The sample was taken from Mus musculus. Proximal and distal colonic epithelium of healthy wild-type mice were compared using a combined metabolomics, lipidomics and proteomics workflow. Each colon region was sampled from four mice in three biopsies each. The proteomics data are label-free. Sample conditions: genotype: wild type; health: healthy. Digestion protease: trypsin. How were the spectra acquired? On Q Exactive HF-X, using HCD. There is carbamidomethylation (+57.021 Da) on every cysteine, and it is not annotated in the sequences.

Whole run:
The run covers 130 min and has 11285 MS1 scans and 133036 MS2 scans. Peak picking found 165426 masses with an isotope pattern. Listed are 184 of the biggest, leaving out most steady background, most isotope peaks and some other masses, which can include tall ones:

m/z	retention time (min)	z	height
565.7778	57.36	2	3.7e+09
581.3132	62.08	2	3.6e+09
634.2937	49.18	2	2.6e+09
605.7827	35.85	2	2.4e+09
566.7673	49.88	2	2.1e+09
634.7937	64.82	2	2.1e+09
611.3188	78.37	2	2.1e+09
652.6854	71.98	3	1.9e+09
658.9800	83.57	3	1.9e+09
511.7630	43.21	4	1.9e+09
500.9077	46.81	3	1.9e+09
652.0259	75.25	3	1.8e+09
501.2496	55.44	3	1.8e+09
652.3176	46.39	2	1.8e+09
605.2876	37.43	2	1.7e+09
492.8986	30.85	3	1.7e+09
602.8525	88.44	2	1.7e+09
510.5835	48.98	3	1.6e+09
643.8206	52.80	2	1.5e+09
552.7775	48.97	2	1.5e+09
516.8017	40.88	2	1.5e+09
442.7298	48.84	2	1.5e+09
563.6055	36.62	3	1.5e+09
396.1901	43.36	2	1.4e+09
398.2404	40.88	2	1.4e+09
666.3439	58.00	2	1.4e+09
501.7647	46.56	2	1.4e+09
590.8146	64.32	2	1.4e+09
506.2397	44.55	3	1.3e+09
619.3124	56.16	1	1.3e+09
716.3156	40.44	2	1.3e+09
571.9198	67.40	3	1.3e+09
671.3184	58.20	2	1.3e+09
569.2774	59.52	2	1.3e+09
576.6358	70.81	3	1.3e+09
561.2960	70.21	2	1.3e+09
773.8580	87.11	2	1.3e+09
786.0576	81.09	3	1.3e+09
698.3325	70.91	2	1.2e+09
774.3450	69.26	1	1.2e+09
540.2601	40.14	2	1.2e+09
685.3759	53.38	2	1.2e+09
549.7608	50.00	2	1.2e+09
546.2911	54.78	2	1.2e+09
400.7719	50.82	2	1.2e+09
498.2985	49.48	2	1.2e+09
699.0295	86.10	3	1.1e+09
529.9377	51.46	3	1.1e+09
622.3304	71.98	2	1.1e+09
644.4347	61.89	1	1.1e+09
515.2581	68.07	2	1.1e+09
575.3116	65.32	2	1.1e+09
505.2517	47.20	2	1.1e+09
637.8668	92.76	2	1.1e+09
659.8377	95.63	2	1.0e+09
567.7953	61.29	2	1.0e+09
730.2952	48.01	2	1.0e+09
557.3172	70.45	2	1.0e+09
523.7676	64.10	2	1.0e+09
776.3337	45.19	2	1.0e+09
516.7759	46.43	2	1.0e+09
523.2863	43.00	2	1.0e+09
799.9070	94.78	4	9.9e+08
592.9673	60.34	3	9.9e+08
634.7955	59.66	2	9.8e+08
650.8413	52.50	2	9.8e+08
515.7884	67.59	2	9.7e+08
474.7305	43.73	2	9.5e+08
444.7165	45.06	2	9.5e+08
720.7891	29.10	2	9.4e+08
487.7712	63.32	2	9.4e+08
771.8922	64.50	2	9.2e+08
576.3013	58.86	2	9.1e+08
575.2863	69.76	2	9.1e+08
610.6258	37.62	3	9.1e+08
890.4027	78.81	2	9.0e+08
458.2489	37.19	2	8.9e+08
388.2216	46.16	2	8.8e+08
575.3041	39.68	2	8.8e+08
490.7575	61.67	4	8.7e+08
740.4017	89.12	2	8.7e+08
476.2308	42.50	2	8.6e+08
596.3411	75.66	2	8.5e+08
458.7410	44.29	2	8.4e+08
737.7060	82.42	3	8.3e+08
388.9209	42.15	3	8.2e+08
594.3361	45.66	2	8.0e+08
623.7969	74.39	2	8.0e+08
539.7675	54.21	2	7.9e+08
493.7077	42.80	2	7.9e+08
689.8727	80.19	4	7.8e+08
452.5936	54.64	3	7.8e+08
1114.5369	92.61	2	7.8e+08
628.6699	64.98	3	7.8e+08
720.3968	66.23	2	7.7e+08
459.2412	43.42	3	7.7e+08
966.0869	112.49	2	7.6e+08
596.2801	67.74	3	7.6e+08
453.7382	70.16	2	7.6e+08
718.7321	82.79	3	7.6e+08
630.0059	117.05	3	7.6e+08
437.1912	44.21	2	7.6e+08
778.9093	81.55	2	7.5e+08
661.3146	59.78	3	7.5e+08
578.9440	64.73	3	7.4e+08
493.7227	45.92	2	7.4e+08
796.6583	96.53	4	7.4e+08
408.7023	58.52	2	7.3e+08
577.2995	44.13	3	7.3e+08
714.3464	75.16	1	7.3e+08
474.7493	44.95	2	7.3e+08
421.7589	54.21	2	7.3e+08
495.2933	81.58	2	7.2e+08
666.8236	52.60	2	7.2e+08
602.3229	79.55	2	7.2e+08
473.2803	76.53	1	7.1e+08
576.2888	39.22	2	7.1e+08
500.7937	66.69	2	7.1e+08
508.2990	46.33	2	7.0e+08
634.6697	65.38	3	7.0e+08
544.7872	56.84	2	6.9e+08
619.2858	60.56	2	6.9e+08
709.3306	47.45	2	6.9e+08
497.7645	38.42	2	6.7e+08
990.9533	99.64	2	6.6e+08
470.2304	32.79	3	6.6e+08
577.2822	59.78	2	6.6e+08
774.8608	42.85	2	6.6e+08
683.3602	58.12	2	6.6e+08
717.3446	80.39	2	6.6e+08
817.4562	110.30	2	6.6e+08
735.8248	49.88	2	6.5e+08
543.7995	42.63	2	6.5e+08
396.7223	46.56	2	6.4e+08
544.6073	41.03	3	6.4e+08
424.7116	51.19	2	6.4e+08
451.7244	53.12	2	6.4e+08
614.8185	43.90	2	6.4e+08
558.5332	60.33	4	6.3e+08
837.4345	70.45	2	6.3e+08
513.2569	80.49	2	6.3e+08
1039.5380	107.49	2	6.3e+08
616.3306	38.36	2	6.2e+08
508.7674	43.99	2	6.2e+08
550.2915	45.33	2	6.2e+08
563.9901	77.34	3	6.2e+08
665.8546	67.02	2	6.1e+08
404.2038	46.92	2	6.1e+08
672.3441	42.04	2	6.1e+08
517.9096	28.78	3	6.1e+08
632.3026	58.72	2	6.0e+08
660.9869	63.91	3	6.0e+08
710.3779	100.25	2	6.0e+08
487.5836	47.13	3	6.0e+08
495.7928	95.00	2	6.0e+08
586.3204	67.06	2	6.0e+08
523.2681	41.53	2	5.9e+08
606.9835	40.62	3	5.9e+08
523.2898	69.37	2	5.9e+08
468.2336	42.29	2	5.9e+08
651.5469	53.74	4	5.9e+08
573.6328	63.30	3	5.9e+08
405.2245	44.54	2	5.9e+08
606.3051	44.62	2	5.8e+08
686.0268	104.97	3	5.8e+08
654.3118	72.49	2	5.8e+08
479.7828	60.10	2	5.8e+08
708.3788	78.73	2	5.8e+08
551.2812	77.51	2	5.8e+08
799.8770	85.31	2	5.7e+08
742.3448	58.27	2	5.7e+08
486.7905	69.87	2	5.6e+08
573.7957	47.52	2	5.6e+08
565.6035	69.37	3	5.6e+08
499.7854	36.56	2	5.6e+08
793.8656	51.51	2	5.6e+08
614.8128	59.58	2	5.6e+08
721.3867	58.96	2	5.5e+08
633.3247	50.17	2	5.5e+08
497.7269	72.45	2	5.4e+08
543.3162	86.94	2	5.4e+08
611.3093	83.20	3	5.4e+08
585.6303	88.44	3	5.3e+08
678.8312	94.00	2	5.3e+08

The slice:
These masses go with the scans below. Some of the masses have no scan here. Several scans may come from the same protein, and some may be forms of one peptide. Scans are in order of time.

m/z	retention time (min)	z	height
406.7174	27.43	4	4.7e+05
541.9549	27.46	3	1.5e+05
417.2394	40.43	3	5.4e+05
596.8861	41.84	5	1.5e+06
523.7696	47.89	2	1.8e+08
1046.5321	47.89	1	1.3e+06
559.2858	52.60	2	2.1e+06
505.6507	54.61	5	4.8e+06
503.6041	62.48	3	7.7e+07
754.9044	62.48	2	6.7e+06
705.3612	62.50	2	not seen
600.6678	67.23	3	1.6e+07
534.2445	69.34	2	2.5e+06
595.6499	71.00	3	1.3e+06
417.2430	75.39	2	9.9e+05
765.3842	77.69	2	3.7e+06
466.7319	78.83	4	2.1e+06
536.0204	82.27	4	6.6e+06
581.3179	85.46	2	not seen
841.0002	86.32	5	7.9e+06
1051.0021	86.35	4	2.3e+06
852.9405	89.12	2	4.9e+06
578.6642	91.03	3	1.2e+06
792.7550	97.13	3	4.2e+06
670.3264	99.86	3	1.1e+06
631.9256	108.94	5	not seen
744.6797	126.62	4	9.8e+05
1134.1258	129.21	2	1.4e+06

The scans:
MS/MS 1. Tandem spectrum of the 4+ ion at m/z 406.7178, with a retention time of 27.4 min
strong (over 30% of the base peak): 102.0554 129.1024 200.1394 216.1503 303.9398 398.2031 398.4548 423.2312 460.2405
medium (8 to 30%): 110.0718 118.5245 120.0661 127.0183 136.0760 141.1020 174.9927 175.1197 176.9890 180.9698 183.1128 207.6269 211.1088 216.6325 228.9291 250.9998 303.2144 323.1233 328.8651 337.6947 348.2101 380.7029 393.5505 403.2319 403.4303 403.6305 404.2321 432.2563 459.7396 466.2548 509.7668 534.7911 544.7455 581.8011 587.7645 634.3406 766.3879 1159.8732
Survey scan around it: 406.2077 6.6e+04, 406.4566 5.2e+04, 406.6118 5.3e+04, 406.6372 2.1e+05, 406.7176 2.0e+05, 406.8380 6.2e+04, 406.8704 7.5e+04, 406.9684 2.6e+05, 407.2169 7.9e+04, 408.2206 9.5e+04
Potential peptides:
#1 NLEAQHKELEEKR, 99%
Source protein: Septin-7 (Septin7, O55131)
What each peak is: 175.1197 [y1], 303.2144 [y2], 432.2563 [y3], 216.6325 [y3++], 337.6947 [y5++], 466.2548 [y7++], 534.7911 [y8++], 634.3406 [y10++], 423.2312 [y10+++], 398.2031 [b10+++], 207.6269 [y3-H2O++], 211.1088 [b2-NH3], 200.1394 [a2], 102.0554 [immonium E], 110.0718 [immonium H]

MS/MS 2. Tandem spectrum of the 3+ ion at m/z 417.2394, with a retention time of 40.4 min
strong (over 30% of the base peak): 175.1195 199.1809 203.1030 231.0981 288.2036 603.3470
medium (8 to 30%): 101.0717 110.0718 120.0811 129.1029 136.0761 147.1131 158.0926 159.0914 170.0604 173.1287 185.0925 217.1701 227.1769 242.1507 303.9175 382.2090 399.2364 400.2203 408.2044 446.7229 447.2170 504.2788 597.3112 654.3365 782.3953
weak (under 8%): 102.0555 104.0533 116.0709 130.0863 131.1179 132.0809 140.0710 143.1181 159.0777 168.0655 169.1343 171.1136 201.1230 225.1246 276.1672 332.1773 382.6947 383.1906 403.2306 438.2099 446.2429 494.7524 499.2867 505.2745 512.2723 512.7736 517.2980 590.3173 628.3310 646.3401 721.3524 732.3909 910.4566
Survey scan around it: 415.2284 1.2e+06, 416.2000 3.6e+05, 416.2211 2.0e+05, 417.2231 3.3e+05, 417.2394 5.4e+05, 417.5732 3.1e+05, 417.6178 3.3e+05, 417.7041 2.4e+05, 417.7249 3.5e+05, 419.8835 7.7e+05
Potential peptides:
#1 LLIQQGPSHTR, 99%
Source protein: Ankyrin repeat and SAM domain-containing protein 1A (Anks1a, P59672)
What each peak is: 175.1195 [y1], 276.1672 [y2], 597.3112 [y5], 654.3365 [y6], 782.3953 [y7], 910.4566 [y8], 512.2723 [y9++], 227.1769 [b2], 158.0926 [y1-NH3], 382.6947 [y7-H2O++], 383.1906 [y7-NH3++], 446.7229 [y8-H2O++], 447.2170 [y8-NH3++], 199.1809 [a2], 101.0717 [immonium Q], 110.0718 [immonium H], 512.7736 [y9++ isotope]
Apparently also in the isolation window: TEVTDLR (2+, m/z 417.22): 231.0981 [b2], 288.2036 [y2], 403.2306 [y3], 504.2788 [y4], 603.3470 [y5], 732.3909 [y6]

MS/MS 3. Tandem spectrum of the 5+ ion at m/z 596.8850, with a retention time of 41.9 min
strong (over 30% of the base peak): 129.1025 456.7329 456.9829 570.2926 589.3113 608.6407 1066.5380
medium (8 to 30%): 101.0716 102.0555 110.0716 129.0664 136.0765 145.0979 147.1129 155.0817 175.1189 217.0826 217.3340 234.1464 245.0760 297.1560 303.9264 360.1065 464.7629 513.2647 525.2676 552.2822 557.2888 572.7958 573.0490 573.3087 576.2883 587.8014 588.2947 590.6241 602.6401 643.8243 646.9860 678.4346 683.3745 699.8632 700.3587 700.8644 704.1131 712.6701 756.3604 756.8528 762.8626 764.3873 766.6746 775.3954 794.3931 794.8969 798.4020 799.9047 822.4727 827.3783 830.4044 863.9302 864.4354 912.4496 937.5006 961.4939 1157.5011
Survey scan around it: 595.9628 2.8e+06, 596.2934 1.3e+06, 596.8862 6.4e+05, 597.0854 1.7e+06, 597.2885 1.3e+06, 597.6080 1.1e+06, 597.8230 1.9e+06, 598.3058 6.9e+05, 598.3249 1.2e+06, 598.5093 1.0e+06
Potential peptides:
#1 KPDQTLDEDDPGAAPLKGSGTHMNDKDK, 90%
Source protein: Basigin (Bsg, P18572)
What each peak is: 147.1129 [y1], 764.3873 [y14++], 799.9047 [y15++], 557.2888 [y16+++], 863.9302 [y17++], 576.2883 [y17+++], 912.4496 [y18++], 608.6407 [y18+++], 646.9860 [y19+++], 766.6746 [y22+++], 570.2926 [b5], 683.3745 [b6], 798.4020 [b7], 1157.5011 [b10], 129.1025 [y1-H2O], 552.2822 [b5-H2O], 297.1560 [int. PGAA], 360.1065 [int. DED], 101.0716 [immonium Q], 102.0555 [immonium E], 110.0716 [immonium H], 864.4354 [y17++ isotope]
Apparently also in the isolation window: KEDALLYQSK (2+, m/z 597.83): 234.1464 [y2], 525.2676 [y4], 822.4727 [y7], 937.5006 [y8], 1066.5380 [y9]

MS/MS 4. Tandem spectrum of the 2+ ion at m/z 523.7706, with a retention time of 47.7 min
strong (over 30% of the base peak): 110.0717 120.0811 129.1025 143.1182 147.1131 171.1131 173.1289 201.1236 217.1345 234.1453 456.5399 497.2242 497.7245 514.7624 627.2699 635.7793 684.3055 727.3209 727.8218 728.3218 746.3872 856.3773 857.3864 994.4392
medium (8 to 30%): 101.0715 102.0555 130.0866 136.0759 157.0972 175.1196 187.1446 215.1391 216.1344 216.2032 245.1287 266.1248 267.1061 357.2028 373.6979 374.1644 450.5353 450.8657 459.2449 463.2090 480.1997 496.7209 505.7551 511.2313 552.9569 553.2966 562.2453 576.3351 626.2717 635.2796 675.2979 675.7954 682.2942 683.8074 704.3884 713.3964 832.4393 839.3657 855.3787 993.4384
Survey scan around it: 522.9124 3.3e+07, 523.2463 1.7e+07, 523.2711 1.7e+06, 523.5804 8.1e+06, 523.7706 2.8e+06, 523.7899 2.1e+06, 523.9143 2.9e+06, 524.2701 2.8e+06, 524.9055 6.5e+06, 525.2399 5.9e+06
Potential peptides:
#1 EGFHTQISK, 85%
Source protein: Proteasome activator complex subunit 1 (Psme1, P97371)
What each peak is: 147.1131 [y1], 234.1453 [y2], 576.3351 [y5], 713.3964 [y6], 357.2028 [y6++], 459.2449 [y8++], 129.1025 [y1-H2O], 130.0866 [y1-NH3], 216.1344 [y2-H2O], 682.2942 [b6-H2O], 102.0555 [a1], 514.7624 [parent-H2O++], 101.0715 [immonium Q], 110.0717 [immonium H], 120.0811 [immonium F]

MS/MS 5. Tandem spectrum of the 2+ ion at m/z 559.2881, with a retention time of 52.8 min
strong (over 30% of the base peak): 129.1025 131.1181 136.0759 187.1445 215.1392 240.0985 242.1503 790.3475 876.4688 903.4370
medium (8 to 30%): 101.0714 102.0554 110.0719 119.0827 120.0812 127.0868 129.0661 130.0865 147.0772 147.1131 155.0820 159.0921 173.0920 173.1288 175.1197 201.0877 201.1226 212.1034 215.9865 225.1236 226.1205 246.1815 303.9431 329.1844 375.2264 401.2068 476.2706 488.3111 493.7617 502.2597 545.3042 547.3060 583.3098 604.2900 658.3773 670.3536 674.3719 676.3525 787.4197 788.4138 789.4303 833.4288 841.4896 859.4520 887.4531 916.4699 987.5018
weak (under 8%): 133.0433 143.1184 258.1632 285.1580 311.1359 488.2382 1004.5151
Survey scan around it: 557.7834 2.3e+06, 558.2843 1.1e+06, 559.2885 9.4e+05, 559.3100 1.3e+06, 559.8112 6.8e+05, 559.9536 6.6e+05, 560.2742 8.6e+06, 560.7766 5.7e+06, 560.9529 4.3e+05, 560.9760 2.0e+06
Potential peptides:
#1 TLLGETCAPR, 85%
#2 TILADNDEVK, 10%
Source protein: Transient receptor potential cation channel subfamily M member 4 (Trpm4, Q7TN37)
What each peak is for the leading candidate: 175.1197 [y1], 604.2900 [y5], 790.3475 [y7], 903.4370 [y8], 215.1392 [b2], 187.1445 [a2], 102.0554 [immonium E], 133.0433 [immonium C(cam)]
Apparently also in the isolation window: IQSLEATVEK (2+, m/z 559.31): 147.1131 [y1], 242.1503 [b2], 329.1844 [b3], 375.2264 [y3], 476.2706 [y4], 547.3060 [y5], 676.3525 [y6], 876.4688 [y8]

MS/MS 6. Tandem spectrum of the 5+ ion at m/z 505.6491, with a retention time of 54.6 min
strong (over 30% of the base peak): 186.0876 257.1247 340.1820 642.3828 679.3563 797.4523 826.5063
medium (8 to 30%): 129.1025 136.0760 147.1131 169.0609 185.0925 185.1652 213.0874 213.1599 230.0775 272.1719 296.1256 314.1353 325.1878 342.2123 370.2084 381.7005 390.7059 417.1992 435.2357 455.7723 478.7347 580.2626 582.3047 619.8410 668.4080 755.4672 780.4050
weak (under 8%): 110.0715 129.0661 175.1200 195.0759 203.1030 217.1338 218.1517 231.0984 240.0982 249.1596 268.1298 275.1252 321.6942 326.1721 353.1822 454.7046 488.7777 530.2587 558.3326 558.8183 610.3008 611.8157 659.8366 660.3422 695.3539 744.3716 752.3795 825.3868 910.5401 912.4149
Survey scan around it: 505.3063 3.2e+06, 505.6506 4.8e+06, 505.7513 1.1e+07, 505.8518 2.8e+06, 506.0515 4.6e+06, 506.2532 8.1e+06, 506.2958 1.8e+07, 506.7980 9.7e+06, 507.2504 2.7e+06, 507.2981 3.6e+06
Potential peptides:
#1 HHAAYVNN[Deamidated]LNATEEKYHEALAK, 45%
#2 HHAAYVN[Deamidated]NLNATEEKYHEALAK, 40%
Source protein: Superoxide dismutase [Mn], mitochondrial (Sod2, P09671)
What each peak is for the leading candidate: 147.1131 [y1], 218.1517 [y2], 659.8366 [y11++], 695.3539 [y12++], 752.3795 [y13++], 275.1252 [b2], 417.1992 [b4], 580.2626 [b5], 454.7046 [b8++], 129.1025 [y1-H2O], 110.0715 [immonium H], 136.0760 [immonium Y], 660.3422 [y11++ isotope]

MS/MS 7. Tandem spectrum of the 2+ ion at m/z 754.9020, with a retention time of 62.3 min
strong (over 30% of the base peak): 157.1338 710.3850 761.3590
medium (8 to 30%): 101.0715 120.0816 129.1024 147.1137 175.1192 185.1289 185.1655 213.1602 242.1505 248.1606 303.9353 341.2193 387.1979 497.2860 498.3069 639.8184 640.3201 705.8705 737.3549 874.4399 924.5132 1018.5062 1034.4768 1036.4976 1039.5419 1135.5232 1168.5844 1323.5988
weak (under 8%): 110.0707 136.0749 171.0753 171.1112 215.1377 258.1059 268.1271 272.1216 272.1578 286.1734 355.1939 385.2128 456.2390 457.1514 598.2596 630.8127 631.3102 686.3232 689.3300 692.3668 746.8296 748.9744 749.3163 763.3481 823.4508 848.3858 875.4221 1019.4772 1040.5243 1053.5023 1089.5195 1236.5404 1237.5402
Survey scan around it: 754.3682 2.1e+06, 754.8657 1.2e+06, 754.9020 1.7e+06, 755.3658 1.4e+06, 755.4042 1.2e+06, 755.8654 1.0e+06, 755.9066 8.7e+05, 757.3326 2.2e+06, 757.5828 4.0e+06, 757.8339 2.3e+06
Potential peptides:
#1 VLQEDTLPDLHTK, 99%
Source protein: Basigin (Bsg, P18572)
What each peak is: 147.1137 [y1], 248.1606 [y2], 385.2128 [y3], 498.3069 [y4], 710.3850 [y6], 924.5132 [y8], 1039.5419 [y9], 1168.5844 [y10], 213.1602 [b2], 341.2193 [b3], 129.1024 [y1-H2O], 692.3668 [y6-H2O], 639.8184 [y11-H2O++], 640.3201 [y11-NH3++], 185.1655 [a2], 101.0715 [immonium Q], 110.0707 [immonium H]
Apparently also in the isolation window: AISTTCIPNYPDR (2+, m/z 754.36): 175.1192 [y1], 185.1289 [b2], 387.1979 [y3], 761.3590 [y6], 874.4399 [y7], 1034.4768 [y8], 1135.5232 [y9], 1323.5988 [y11]

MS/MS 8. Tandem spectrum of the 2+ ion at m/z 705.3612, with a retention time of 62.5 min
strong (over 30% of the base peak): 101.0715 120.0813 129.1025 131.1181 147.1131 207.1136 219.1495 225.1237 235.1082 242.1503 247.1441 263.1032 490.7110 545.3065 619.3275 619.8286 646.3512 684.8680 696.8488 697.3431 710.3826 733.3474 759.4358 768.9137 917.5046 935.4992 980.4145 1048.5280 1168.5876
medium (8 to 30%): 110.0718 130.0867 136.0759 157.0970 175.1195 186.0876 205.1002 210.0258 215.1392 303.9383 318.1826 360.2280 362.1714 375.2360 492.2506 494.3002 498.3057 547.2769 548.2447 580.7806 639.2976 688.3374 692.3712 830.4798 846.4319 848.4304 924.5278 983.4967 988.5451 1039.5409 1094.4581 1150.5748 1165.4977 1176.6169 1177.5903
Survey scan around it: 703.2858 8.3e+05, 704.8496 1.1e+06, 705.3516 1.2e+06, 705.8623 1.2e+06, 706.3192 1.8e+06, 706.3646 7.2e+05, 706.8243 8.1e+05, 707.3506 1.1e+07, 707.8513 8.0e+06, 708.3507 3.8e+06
Compared with scan 7, the neutral mass is about 99.08 Da lighter. Shared peaks include that scan's y1, y4, y6, y8, y9 and y10.
Potential peptides:
#1 LQEDTLPDLHTK, 90%
Source protein: Basigin (Bsg, P18572)
What each peak is: 147.1131 [y1], 498.3057 [y4], 710.3826 [y6], 924.5278 [y8], 1039.5409 [y9], 1168.5876 [y10], 242.1503 [b2], 129.1025 [y1-H2O], 130.0867 [y1-NH3], 692.3712 [y6-H2O], 1150.5748 [y10-H2O], 225.1237 [b2-NH3], 696.8488 [parent-NH3++], 101.0715 [immonium Q], 110.0718 [immonium H]

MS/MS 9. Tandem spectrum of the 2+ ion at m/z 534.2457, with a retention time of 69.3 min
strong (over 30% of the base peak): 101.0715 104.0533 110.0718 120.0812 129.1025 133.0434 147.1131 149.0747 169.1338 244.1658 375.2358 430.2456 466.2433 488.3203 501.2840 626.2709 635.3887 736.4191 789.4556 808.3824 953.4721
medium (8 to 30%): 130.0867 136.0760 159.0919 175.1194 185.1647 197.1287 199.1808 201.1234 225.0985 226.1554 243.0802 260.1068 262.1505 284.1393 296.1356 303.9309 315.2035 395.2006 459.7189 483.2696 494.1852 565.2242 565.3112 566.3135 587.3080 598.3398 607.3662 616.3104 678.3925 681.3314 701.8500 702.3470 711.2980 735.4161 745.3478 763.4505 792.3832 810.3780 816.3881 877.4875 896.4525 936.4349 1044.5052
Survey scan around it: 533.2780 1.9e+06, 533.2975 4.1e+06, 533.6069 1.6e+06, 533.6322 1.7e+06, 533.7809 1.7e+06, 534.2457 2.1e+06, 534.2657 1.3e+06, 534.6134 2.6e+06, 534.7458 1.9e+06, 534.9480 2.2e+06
Potential peptides:
#1 MQCFWAPK, 99%
Source protein: CD55 molecule, decay accelerating factor for complement (Cd55, F7BP06)
What each peak is: 147.1131 [y1], 244.1658 [y2], 315.2035 [y3], 501.2840 [y4], 808.3824 [y6], 936.4349 [y7], 260.1068 [b2], 129.1025 [y1-H2O], 130.0867 [y1-NH3], 226.1554 [y2-H2O], 483.2696 [y4-H2O], 243.0802 [b2-NH3], 494.1852 [int. CFW], 565.2242 [int. CFWA], 101.0715 [immonium Q], 104.0533 [immonium M], 120.0812 [immonium F], 133.0434 [immonium C(cam)], 159.0919 [immonium W]

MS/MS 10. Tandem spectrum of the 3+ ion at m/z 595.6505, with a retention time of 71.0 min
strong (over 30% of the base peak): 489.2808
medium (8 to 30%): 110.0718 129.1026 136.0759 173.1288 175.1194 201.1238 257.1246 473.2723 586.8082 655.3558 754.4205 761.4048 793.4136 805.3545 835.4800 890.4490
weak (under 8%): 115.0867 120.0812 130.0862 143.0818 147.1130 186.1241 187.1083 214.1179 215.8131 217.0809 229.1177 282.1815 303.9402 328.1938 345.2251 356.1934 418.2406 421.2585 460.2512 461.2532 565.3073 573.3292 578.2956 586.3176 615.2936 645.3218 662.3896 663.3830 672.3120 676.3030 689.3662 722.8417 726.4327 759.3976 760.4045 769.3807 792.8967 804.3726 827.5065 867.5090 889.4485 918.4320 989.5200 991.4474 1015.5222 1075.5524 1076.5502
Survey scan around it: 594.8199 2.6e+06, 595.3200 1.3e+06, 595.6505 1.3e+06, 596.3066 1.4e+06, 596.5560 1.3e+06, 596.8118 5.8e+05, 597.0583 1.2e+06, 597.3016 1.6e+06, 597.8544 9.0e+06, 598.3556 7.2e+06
Potential peptides:
#1 VRGDINVLLCGDPGTAK, 90%
Source protein: DNA replication licensing factor MCM2 (Mcm2, P97310)
What each peak is: 147.1130 [y1], 473.2723 [y5], 645.3218 [y7], 805.3545 [y8], 918.4320 [y9], 655.3558 [b6], 754.4205 [b7], 867.5090 [b8], 129.1026 [y1-H2O], 130.0862 [y1-NH3], 201.1238 [y2-NH3]

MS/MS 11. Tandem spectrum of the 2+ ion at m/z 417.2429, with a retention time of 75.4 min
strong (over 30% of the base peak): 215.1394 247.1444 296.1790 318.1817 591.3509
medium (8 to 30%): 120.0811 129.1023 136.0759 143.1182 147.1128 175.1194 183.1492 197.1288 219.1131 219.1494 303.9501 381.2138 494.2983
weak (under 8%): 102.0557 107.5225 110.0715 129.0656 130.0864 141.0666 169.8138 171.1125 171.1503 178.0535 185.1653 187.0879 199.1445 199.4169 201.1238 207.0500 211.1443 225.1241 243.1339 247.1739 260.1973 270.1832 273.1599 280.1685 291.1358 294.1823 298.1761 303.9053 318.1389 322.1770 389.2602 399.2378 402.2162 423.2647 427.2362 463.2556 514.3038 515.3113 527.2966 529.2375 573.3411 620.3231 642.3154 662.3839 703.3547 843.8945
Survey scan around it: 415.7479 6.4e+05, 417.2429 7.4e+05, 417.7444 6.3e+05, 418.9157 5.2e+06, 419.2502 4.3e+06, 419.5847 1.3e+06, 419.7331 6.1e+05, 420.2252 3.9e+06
Potential peptides:
#1 ELPLSFK, 50%
#2 ELPISFK, 50%
Source protein: Collagen alpha-1(XXIV) chain (Col24a1, Q30D77) (or a close relative)
What each peak is for the leading candidate: 147.1128 [y1], 294.1823 [y2], 381.2138 [y3], 494.2983 [y4], 591.3509 [y5], 296.1790 [y5++], 243.1339 [b2], 129.1023 [y1-H2O], 130.0864 [y1-NH3], 573.3411 [y5-H2O], 225.1241 [b2-H2O], 322.1770 [b3-H2O], 102.0557 [a1], 215.1394 [a2], 280.1685 [int. PLS-H2O], 298.1761 [int. PLS], 120.0811 [immonium F]

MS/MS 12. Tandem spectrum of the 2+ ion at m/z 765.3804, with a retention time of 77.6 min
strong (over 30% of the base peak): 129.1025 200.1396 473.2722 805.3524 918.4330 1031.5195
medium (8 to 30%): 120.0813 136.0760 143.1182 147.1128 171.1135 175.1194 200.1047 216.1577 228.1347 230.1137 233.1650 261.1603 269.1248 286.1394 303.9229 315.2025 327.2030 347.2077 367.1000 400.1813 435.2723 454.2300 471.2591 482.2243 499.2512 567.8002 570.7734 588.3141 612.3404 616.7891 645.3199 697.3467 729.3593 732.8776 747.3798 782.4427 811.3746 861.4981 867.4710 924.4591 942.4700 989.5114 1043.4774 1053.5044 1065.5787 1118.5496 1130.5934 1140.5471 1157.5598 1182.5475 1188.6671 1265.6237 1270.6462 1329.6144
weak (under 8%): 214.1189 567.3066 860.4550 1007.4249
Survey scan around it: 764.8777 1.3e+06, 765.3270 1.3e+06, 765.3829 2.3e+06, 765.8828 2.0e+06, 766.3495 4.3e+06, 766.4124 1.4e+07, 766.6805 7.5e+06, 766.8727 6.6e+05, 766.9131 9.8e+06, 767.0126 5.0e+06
Against scan 10, this peptide measures about 255.18 Da lighter. Recurring here: that scan's y1, y5, y7, y8 and y9. Shifted by that mass: scan 10's b6 to 400.1813 (b4 here), b8 to 612.3404 (b6 here).
Potential peptides:
#1 GDINVLLCGDPGTAK, 90%
Source protein: DNA replication licensing factor MCM2 (Mcm2, P97310)
What each peak is: 147.1128 [y1], 473.2722 [y5], 645.3199 [y7], 805.3524 [y8], 918.4330 [y9], 1031.5195 [y10], 1130.5934 [y11], 286.1394 [b3], 400.1813 [b4], 499.2512 [b5], 612.3404 [b6], 942.4700 [b9], 129.1025 [y1-H2O], 200.1396 [y2-H2O], 482.2243 [b5-NH3], 924.4591 [b9-H2O], 471.2591 [a5], 230.1137 [int. GTA], 327.2030 [int. INV]

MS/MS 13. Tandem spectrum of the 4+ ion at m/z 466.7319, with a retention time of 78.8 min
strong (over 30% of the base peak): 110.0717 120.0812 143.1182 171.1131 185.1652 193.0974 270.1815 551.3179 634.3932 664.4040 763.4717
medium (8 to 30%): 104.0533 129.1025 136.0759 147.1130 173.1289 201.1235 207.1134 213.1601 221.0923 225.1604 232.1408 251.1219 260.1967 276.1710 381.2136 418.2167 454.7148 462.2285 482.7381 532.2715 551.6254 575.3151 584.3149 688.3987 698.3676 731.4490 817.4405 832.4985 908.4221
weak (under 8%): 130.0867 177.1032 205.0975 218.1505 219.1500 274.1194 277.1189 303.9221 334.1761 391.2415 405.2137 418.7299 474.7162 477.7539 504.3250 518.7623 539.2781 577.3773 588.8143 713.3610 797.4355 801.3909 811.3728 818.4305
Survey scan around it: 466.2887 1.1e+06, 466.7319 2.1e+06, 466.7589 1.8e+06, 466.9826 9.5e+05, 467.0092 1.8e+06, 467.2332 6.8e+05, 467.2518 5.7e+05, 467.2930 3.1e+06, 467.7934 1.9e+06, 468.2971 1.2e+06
Potential peptides:
#1 FGSFEIFKPPDEHTGR, 90%
Source protein: Protein adenylyltransferase SelO, mitochondrial (Selenoo, Q9DBC0)
What each peak is: 232.1408 [y2], 811.3728 [y7], 908.4221 [y8], 454.7148 [y8++], 518.7623 [y9++], 713.3610 [y12++], 205.0975 [b2], 274.1194 [b3-H2O], 177.1032 [a2], 462.2285 [parent-H2O++++], 110.0717 [immonium H], 120.0812 [immonium F]
Apparently also in the isolation window: GLVLGIYAK (2+, m/z 467.29): 147.1130 [y1], 171.1131 [b2], 218.1505 [y2], 270.1815 [b3], 381.2136 [y3], 551.3179 [y5], 664.4040 [y6], 763.4717 [y7]

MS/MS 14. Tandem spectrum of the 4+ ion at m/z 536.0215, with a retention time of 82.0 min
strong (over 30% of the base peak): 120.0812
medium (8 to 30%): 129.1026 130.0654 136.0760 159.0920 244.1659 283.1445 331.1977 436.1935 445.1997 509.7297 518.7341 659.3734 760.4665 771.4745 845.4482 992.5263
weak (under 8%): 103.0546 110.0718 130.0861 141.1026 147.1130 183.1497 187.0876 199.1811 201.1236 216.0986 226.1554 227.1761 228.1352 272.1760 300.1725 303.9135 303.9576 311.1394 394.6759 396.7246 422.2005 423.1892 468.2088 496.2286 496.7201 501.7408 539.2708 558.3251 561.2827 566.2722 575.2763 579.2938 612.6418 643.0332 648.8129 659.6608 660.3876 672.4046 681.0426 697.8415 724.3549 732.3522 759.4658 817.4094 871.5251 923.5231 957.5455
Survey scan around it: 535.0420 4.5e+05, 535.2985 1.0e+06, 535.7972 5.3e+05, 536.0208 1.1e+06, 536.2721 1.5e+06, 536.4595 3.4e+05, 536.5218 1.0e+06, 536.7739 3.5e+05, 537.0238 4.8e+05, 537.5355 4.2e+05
Potential peptides:
#1 FN[Deamidated]GGGHINHTIFWTNLSPK, 85%
#2 FNGGGHIN[Deamidated]HTIFWTNLSPK, 10%
Source protein: Superoxide dismutase [Mn], mitochondrial (Sod2, P09671)
What each peak is for the leading candidate: 147.1130 [y1], 244.1659 [y2], 331.1977 [y3], 558.3251 [y5], 659.3734 [y6], 845.4482 [y7], 992.5263 [y8], 468.2088 [b9++], 518.7341 [b10++], 575.2763 [b11++], 648.8129 [b12++], 129.1026 [y1-H2O], 130.0861 [y1-NH3], 226.1554 [y2-H2O], 509.7297 [b10-H2O++], 566.2722 [b11-H2O++], 201.1236 [int. LS], 216.0986 [int. TN], 228.1352 [int. IN], 110.0718 [immonium H], 120.0812 [immonium F], 159.0920 [immonium W]

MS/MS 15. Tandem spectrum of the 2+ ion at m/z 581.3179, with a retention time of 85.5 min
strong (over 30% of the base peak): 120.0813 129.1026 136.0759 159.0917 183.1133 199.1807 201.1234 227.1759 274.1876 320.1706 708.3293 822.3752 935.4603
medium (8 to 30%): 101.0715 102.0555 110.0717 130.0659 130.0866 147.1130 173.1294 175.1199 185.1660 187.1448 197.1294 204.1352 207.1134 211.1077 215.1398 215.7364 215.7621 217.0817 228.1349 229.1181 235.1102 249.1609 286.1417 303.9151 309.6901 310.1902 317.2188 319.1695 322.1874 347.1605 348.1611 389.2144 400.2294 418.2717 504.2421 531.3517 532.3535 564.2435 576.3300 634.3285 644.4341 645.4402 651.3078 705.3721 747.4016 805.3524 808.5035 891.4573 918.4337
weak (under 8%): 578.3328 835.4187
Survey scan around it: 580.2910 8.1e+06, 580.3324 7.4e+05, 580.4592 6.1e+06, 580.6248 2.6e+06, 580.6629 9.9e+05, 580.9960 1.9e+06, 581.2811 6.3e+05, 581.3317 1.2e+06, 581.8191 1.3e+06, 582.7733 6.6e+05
Potential peptides:
#1 LLLNGFDDVR, 99%
Source protein: Ankyrin repeat and SAM domain-containing protein 1A (Anks1a, P59672)
What each peak is: 175.1199 [y1], 274.1876 [y2], 389.2144 [y3], 504.2421 [y4], 651.3078 [y5], 708.3293 [y6], 822.3752 [y7], 935.4603 [y8], 227.1759 [b2], 805.3524 [y7-NH3], 918.4337 [y8-NH3], 199.1807 [a2], 120.0813 [immonium F]
Apparently also in the isolation window: RKDFVSEAYLITLGK (3+, m/z 580.66): 147.1130 [y1], 204.1352 [y2], 317.2188 [y3], 400.2294 [b3], 531.3517 [y5], 644.4341 [y6]

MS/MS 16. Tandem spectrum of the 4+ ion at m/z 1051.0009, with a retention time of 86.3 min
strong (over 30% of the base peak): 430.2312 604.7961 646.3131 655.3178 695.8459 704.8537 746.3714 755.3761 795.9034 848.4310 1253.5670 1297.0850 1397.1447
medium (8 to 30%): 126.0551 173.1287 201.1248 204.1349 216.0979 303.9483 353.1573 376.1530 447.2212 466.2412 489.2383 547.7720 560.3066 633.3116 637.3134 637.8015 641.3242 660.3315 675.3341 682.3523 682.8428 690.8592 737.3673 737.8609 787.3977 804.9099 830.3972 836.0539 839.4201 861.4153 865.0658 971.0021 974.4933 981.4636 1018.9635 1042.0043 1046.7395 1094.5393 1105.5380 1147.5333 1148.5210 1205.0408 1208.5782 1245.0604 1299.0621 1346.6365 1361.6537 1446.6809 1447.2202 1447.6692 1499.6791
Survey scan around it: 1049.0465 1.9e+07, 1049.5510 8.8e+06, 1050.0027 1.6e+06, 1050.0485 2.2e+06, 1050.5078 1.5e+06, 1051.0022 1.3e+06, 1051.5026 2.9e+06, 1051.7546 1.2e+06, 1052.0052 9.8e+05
Potential peptides:
#1 TNHIGHTGYLNTVTVSPDGSLCASGGKDGQAMLWDLNEGK, 99%
Source protein: Small ribosomal subunit protein RACK1 (Rack1, P68040)
What each peak is: 204.1349 [y2], 447.2212 [y4], 560.3066 [y5], 675.3341 [y6], 861.4153 [y7], 974.4933 [y8], 1105.5380 [y9], 1361.6537 [y12], 1018.9635 [y19++], 1147.5333 [y22++], 1205.0408 [y23++], 1253.5670 [y24++], 836.0539 [y24+++], 1297.0850 [y25++], 865.0658 [y25+++], 1346.6365 [y26++], 1397.1447 [y27++], 1446.6809 [y28++], 216.0979 [b2], 353.1573 [b3], 466.2412 [b4], 981.4636 [b9], 1094.5393 [b10], 547.7720 [b10++], 1208.5782 [b11], 604.7961 [b11++], 655.3178 [b12++], 704.8537 [b13++], 755.3761 [b14++], 804.9099 [b15++], 848.4310 [b16++], 1245.0604 [y24-NH3++], 646.3131 [b12-H2O++], 695.8459 [b13-H2O++], 746.3714 [b14-H2O++], 795.9034 [b15-H2O++], 839.4201 [b16-H2O++], 1046.7395 [parent-NH3++++], 173.1287 [int. TV-CO], 201.1248 [int. TV]

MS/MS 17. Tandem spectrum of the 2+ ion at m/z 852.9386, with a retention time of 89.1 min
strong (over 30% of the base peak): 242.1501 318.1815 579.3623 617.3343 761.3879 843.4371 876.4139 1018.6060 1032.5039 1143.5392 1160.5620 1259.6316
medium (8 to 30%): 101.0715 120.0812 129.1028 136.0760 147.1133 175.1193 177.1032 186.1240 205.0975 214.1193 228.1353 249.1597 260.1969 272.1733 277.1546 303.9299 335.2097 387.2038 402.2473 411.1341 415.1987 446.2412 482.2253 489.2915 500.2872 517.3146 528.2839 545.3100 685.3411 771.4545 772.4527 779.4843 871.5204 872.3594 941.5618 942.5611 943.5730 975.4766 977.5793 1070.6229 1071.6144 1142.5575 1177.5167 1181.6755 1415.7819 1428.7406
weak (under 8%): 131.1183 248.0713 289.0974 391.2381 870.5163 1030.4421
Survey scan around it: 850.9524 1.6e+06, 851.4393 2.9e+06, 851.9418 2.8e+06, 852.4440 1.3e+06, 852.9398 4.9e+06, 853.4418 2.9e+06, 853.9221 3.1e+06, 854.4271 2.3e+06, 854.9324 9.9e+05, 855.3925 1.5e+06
Potential peptides:
#1 GFLQVQGVDGSPEMLK, 99%
Source protein: Methyltransferase like 27 (Mettl27, Q8BGM4)
What each peak is: 147.1133 [y1], 260.1969 [y2], 391.2381 [y3], 617.3343 [y5], 761.3879 [y7], 876.4139 [y8], 975.4766 [y9], 1032.5039 [y10], 1160.5620 [y11], 1259.6316 [y12], 205.0975 [b2], 318.1815 [b3], 446.2412 [b4], 545.3100 [b5], 129.1028 [y1-H2O], 1142.5575 [y11-H2O], 1143.5392 [y11-NH3], 685.3411 [y13-H2O++], 528.2839 [b5-NH3], 177.1032 [a2], 517.3146 [a5], 228.1353 [int. QV], 242.1501 [int. LQ], 101.0715 [immonium Q], 120.0812 [immonium F]

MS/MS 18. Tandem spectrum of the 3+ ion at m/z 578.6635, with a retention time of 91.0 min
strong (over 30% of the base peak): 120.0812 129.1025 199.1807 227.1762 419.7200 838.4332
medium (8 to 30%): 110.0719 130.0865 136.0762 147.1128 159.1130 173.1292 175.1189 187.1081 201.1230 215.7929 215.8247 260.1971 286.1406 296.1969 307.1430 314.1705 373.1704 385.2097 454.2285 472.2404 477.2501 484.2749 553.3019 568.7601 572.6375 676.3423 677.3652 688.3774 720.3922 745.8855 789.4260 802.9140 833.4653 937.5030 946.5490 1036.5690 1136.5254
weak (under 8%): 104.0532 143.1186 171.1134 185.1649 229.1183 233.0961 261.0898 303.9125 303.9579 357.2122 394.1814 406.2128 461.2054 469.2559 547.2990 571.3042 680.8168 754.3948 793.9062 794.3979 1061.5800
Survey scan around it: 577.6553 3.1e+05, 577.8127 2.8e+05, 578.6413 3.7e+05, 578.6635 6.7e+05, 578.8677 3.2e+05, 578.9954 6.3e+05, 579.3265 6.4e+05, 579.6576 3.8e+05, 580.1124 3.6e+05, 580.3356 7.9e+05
Potential peptides:
#1 ILSVADVVVPGHGAPFR, 90%
Source protein: Metallo-beta-lactamase domain-containing protein 1 (Mblac1, Q8BWY4)
What each peak is: 175.1189 [y1], 547.2990 [y5], 838.4332 [y8], 419.7200 [y8++], 937.5030 [y9], 469.2559 [y9++], 1036.5690 [y10], 227.1762 [b2], 745.8855 [y15-NH3++], 296.1969 [b3-H2O], 199.1807 [a2], 286.1406 [int. VAD], 314.1705 [int. DVV], 373.1704 [int. SVAD], 385.2097 [int. VADV], 110.0719 [immonium H], 120.0812 [immonium F]

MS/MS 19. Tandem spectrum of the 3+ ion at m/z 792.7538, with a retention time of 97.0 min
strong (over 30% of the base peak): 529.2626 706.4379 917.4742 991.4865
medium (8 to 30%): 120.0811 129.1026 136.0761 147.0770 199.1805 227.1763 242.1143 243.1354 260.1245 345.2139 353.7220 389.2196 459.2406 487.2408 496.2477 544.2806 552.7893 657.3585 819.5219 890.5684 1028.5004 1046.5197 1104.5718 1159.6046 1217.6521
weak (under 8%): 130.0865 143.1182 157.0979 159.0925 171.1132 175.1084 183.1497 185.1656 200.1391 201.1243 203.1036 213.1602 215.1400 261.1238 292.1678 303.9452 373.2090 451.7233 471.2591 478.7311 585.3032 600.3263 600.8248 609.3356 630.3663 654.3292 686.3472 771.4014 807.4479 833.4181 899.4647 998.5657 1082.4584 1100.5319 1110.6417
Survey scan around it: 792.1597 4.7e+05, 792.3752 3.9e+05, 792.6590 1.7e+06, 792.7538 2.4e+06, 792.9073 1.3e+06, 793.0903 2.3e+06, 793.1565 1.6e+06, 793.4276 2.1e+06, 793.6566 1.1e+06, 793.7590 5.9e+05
Potential peptides:
#1 GADKVNTFSALLLEPYKPPSTQ, 99%
Source protein: ATPase GET3 (Get3, O54984)
What each peak is: 147.0770 [y1], 529.2626 [y5], 657.3585 [y6], 917.4742 [y8], 459.2406 [y8++], 1046.5197 [y9], 1159.6046 [y10], 471.2591 [b5], 585.3032 [b6], 686.3472 [b7], 833.4181 [b8], 991.4865 [b10], 496.2477 [b10++], 1104.5718 [b11], 552.7893 [b11++], 1217.6521 [b12], 609.3356 [b12++], 899.4647 [y8-H2O], 1028.5004 [y9-H2O], 451.7233 [b9-H2O++], 487.2408 [b10-H2O++], 544.2806 [b11-NH3++], 600.3263 [b12-H2O++], 199.1805 [int. LL-CO], 215.1400 [int. LE-CO], 227.1763 [int. LL], 243.1354 [int. LE], 261.1238 [int. PY], 292.1678 [int. YK], 389.2196 [int. PYK], 120.0811 [immonium F], 136.0761 [immonium Y], 600.8248 [b12-H2O++ isotope]

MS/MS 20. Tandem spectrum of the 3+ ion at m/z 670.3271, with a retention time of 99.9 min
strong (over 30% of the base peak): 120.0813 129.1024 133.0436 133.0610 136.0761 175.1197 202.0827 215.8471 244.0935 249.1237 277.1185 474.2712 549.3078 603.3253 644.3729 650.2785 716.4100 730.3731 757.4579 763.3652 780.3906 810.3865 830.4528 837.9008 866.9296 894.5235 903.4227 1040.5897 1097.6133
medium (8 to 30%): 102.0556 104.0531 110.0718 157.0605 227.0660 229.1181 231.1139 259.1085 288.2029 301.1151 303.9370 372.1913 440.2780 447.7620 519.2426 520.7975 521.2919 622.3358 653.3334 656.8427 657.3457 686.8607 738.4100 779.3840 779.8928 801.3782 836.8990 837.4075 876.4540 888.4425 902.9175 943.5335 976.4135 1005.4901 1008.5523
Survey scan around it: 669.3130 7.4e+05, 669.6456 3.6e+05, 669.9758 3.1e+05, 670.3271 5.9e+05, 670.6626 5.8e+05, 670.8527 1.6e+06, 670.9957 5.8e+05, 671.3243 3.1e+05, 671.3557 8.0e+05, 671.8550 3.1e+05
Potential peptides:
#1 EFLCSEAMFHLGIPTTR, 99%
Source protein: Protein adenylyltransferase SelO, mitochondrial (Selenoo, Q9DBC0)
What each peak is: 175.1197 [y1], 474.2712 [y4], 644.3729 [y6], 757.4579 [y7], 894.5235 [y8], 447.7620 [y8++], 521.2919 [y9++], 622.3358 [y11++], 686.8607 [y12++], 730.3731 [y13++], 810.3865 [y14++], 866.9296 [y15++], 277.1185 [b2], 801.3782 [y14-H2O++], 259.1085 [b2-H2O], 372.1913 [b3-H2O], 102.0556 [a1], 249.1237 [a2], 104.0531 [immonium M], 110.0718 [immonium H], 120.0813 [immonium F], 133.0436 [immonium C(cam)]
Apparently also in the isolation window: EKVGEVTYVELLMDAEGK (3+, m/z 670.68): 519.2426 [y5], 650.2785 [y6], 763.3652 [y7], 876.4540 [y8], 1005.4901 [y9]

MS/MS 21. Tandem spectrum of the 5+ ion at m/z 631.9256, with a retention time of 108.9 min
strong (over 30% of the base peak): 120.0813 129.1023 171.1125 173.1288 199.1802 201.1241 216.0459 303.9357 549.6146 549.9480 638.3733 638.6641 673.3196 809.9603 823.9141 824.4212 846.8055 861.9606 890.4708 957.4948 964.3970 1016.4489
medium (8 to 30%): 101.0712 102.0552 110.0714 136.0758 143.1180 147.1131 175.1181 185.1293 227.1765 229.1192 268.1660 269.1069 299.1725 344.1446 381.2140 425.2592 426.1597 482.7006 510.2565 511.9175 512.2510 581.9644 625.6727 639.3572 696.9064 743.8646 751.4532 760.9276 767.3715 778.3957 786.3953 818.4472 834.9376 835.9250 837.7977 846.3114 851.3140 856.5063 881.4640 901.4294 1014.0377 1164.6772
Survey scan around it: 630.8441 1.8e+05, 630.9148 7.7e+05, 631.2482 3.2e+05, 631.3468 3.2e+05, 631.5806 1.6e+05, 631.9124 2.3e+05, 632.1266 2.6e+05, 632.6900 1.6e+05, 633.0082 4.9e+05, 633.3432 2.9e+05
Potential peptides:
#1 MHAAYIRPGGVHQDLPLGLLDDIYEFSK, 90%
Source protein: NADH dehydrogenase [ubiquinone] iron-sulfur protein 2, mitochondrial (Ndufs2, Q91WD5)
What each peak is: 147.1131 [y1], 381.2140 [y3], 510.2565 [y4], 673.3196 [y5], 901.4294 [y7], 1016.4489 [y8], 269.1069 [b2], 767.3715 [b14++], 511.9175 [b14+++], 823.9141 [b15++], 549.6146 [b15+++], 581.9644 [b16+++], 957.4948 [b18++], 638.6641 [b18+++], 1014.0377 [b19++], 129.1023 [y1-H2O], 268.1660 [int. PLG], 344.1446 [int. LDD], 101.0712 [immonium Q], 102.0552 [immonium E], 110.0714 [immonium H], 120.0813 [immonium F], 136.0758 [immonium Y], 512.2510 [b14+++ isotope], 549.9480 [b15+++ isotope], 824.4212 [b15++ isotope]

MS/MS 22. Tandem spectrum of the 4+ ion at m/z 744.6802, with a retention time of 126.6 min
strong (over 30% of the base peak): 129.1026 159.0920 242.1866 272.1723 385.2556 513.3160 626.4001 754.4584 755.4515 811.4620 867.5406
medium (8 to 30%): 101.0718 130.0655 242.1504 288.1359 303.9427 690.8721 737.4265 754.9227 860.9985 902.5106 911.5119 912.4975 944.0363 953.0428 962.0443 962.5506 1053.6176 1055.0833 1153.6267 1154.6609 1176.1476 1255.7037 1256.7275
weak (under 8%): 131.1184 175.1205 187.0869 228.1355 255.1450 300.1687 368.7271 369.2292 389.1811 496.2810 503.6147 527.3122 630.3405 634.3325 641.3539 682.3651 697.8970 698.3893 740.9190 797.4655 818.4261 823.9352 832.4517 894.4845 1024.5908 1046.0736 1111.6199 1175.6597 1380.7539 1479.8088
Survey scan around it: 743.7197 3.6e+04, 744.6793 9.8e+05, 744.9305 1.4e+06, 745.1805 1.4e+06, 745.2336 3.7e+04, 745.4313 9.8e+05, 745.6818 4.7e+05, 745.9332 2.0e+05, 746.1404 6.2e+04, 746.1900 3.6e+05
Potential peptides:
#1 LKPEIKDVTEQLNLVTTWLQLQIPR, 98%
Source protein: Proteasome activator complex subunit 1 (Psme1, P97371)
What each peak is: 175.1205 [y1], 272.1723 [y2], 385.2556 [y3], 513.3160 [y4], 626.4001 [y5], 754.4584 [y6], 867.5406 [y7], 1053.6176 [y8], 527.3122 [y8++], 1154.6609 [y9], 1255.7037 [y10], 242.1866 [b2], 1024.5908 [b9], 1153.6267 [b10], 641.3539 [b11++], 697.8970 [b12++], 754.9227 [b13++], 503.6147 [b13+++], 811.4620 [b14++], 860.9985 [b15++], 911.5119 [b16++], 962.0443 [b17++], 1055.0833 [b18++], 1111.6199 [b19++], 1175.6597 [b20++], 255.1450 [y2-NH3], 496.2810 [y4-NH3], 737.4265 [y6-NH3], 902.5106 [b16-H2O++], 953.0428 [b17-H2O++], 1046.0736 [b18-H2O++], 228.1355 [int. LN], 242.1504 [int. QL], 288.1359 [int. TW], 300.1687 [int. WL], 389.1811 [int. TTW], 101.0718 [immonium Q], 159.0920 [immonium W], 962.5506 [b17++ isotope]

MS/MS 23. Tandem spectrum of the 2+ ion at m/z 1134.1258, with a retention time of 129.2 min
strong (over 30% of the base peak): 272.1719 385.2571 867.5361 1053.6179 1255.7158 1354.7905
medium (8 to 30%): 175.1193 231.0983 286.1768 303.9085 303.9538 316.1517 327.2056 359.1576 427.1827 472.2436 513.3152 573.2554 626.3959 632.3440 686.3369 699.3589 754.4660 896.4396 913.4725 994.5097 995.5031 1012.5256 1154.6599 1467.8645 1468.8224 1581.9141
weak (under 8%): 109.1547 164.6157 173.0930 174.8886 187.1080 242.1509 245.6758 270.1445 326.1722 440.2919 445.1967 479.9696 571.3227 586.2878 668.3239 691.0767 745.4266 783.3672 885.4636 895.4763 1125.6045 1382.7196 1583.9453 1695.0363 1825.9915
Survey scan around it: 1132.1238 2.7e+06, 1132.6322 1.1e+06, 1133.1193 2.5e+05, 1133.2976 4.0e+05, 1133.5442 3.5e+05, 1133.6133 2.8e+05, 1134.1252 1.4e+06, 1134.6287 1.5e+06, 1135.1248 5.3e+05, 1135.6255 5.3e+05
Compared with scan 22, the neutral mass is about 708.45 Da lighter. Recurring here: that scan's y3, y4, y5, y6, y7, y8, y9 and y10.
Potential peptides:
#1 DVTEQLNLVTTWLQLQIPR, 99%
Source protein: Proteasome activator complex subunit 1 (Psme1, P97371)
What each peak is: 175.1193 [y1], 272.1719 [y2], 385.2571 [y3], 513.3152 [y4], 626.3959 [y5], 754.4660 [y6], 867.5361 [y7], 1053.6179 [y8], 1154.6599 [y9], 1255.7158 [y10], 1354.7905 [y11], 1467.8645 [y12], 1581.9141 [y13], 316.1517 [b3], 445.1967 [b4], 573.2554 [b5], 686.3369 [b6], 913.4725 [b8], 1012.5256 [b9], 427.1827 [b4-H2O], 668.3239 [b6-H2O], 783.3672 [b7-NH3], 896.4396 [b8-NH3], 994.5097 [b9-H2O], 995.5031 [b9-NH3], 1382.7196 [b12-H2O], 187.1080 [a2], 885.4636 [a8], 1125.6045 [parent-NH3++], 231.0983 [int. TE], 242.1509 [int. QL], 327.2056 [int. NLV], 359.1576 [int. TEQ], 472.2436 [int. TEQL]

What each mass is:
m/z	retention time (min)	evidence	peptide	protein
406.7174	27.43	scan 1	NLEAQHKELEEKR	Septin7
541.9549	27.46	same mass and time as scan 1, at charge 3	NLEAQHKELEEKR	Septin7
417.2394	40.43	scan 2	LLIQQGPSHTR	Anks1a
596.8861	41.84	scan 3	KPDQTLDEDDPGAAPLKGSGTHMNDKDK	Bsg
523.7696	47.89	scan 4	EGFHTQISK	Psme1
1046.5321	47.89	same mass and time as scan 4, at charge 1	EGFHTQISK	Psme1
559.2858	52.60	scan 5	TLLGETCAPR	Trpm4
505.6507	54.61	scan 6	HHAAYVNN[Deamidated]LNATEEKYHEALAK (site uncertain)	Sod2
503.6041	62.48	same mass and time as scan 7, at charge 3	VLQEDTLPDLHTK	Bsg
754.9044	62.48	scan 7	VLQEDTLPDLHTK	Bsg
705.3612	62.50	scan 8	LQEDTLPDLHTK	Bsg
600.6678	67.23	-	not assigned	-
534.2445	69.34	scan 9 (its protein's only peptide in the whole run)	MQCFWAPK	Cd55 (rests on one peptide)
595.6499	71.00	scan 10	VRGDINVLLCGDPGTAK	Mcm2
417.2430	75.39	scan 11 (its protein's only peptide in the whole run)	ELPLSFK (I or L uncertain)	Col24a1 (or a close relative) (rests on one peptide)
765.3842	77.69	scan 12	GDINVLLCGDPGTAK	Mcm2
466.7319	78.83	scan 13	FGSFEIFKPPDEHTGR	Selenoo
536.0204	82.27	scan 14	FN[Deamidated]GGGHINHTIFWTNLSPK (site uncertain)	Sod2
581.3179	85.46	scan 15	LLLNGFDDVR	Anks1a
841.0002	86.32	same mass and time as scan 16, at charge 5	TNHIGHTGYLNTVTVSPDGSLCASGGKDGQAMLWDLNEGK	Rack1
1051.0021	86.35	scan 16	TNHIGHTGYLNTVTVSPDGSLCASGGKDGQAMLWDLNEGK	Rack1
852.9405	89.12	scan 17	GFLQVQGVDGSPEMLK	Mettl27
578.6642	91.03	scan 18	ILSVADVVVPGHGAPFR	Mblac1
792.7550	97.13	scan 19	GADKVNTFSALLLEPYKPPSTQ	Get3
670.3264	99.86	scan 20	EFLCSEAMFHLGIPTTR	Selenoo
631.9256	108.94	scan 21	MHAAYIRPGGVHQDLPLGLLDDIYEFSK	Ndufs2
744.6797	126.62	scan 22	LKPEIKDVTEQLNLVTTWLQLQIPR	Psme1
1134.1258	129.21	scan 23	DVTEQLNLVTTWLQLQIPR	Psme1

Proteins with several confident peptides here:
- Scans 2 and 15: 2 peptides of Ankyrin repeat and SAM domain-containing protein 1A (Anks1a, P59672). These scans cover residues 127-137 and 733-742 of its 1150 residues.
- Scans 3, 7 and 8: 3 peptides of Basigin (Bsg, P18572). These scans cover residues 177-189 and 354-381 of its 389 residues.
- Scans 4, 22 and 23: 3 peptides of Proteasome activator complex subunit 1 (Psme1, P97371). These scans cover residues 117-141 and 168-176 of its 249 residues.
- Scans 6 and 14: 2 peptides of Superoxide dismutase [Mn], mitochondrial (Sod2, P09671). These scans cover residues 54-75 and 90-108 of its 222 residues.
- Scans 10 and 12: 2 peptides of DNA replication licensing factor MCM2 (Mcm2, P97310). These scans cover residues 513-529 of its 904 residues.
- Scans 13 and 20: 2 peptides of Protein adenylyltransferase SelO, mitochondrial (Selenoo, Q9DBC0). These scans cover residues 200-216 and 255-270 of its 667 residues.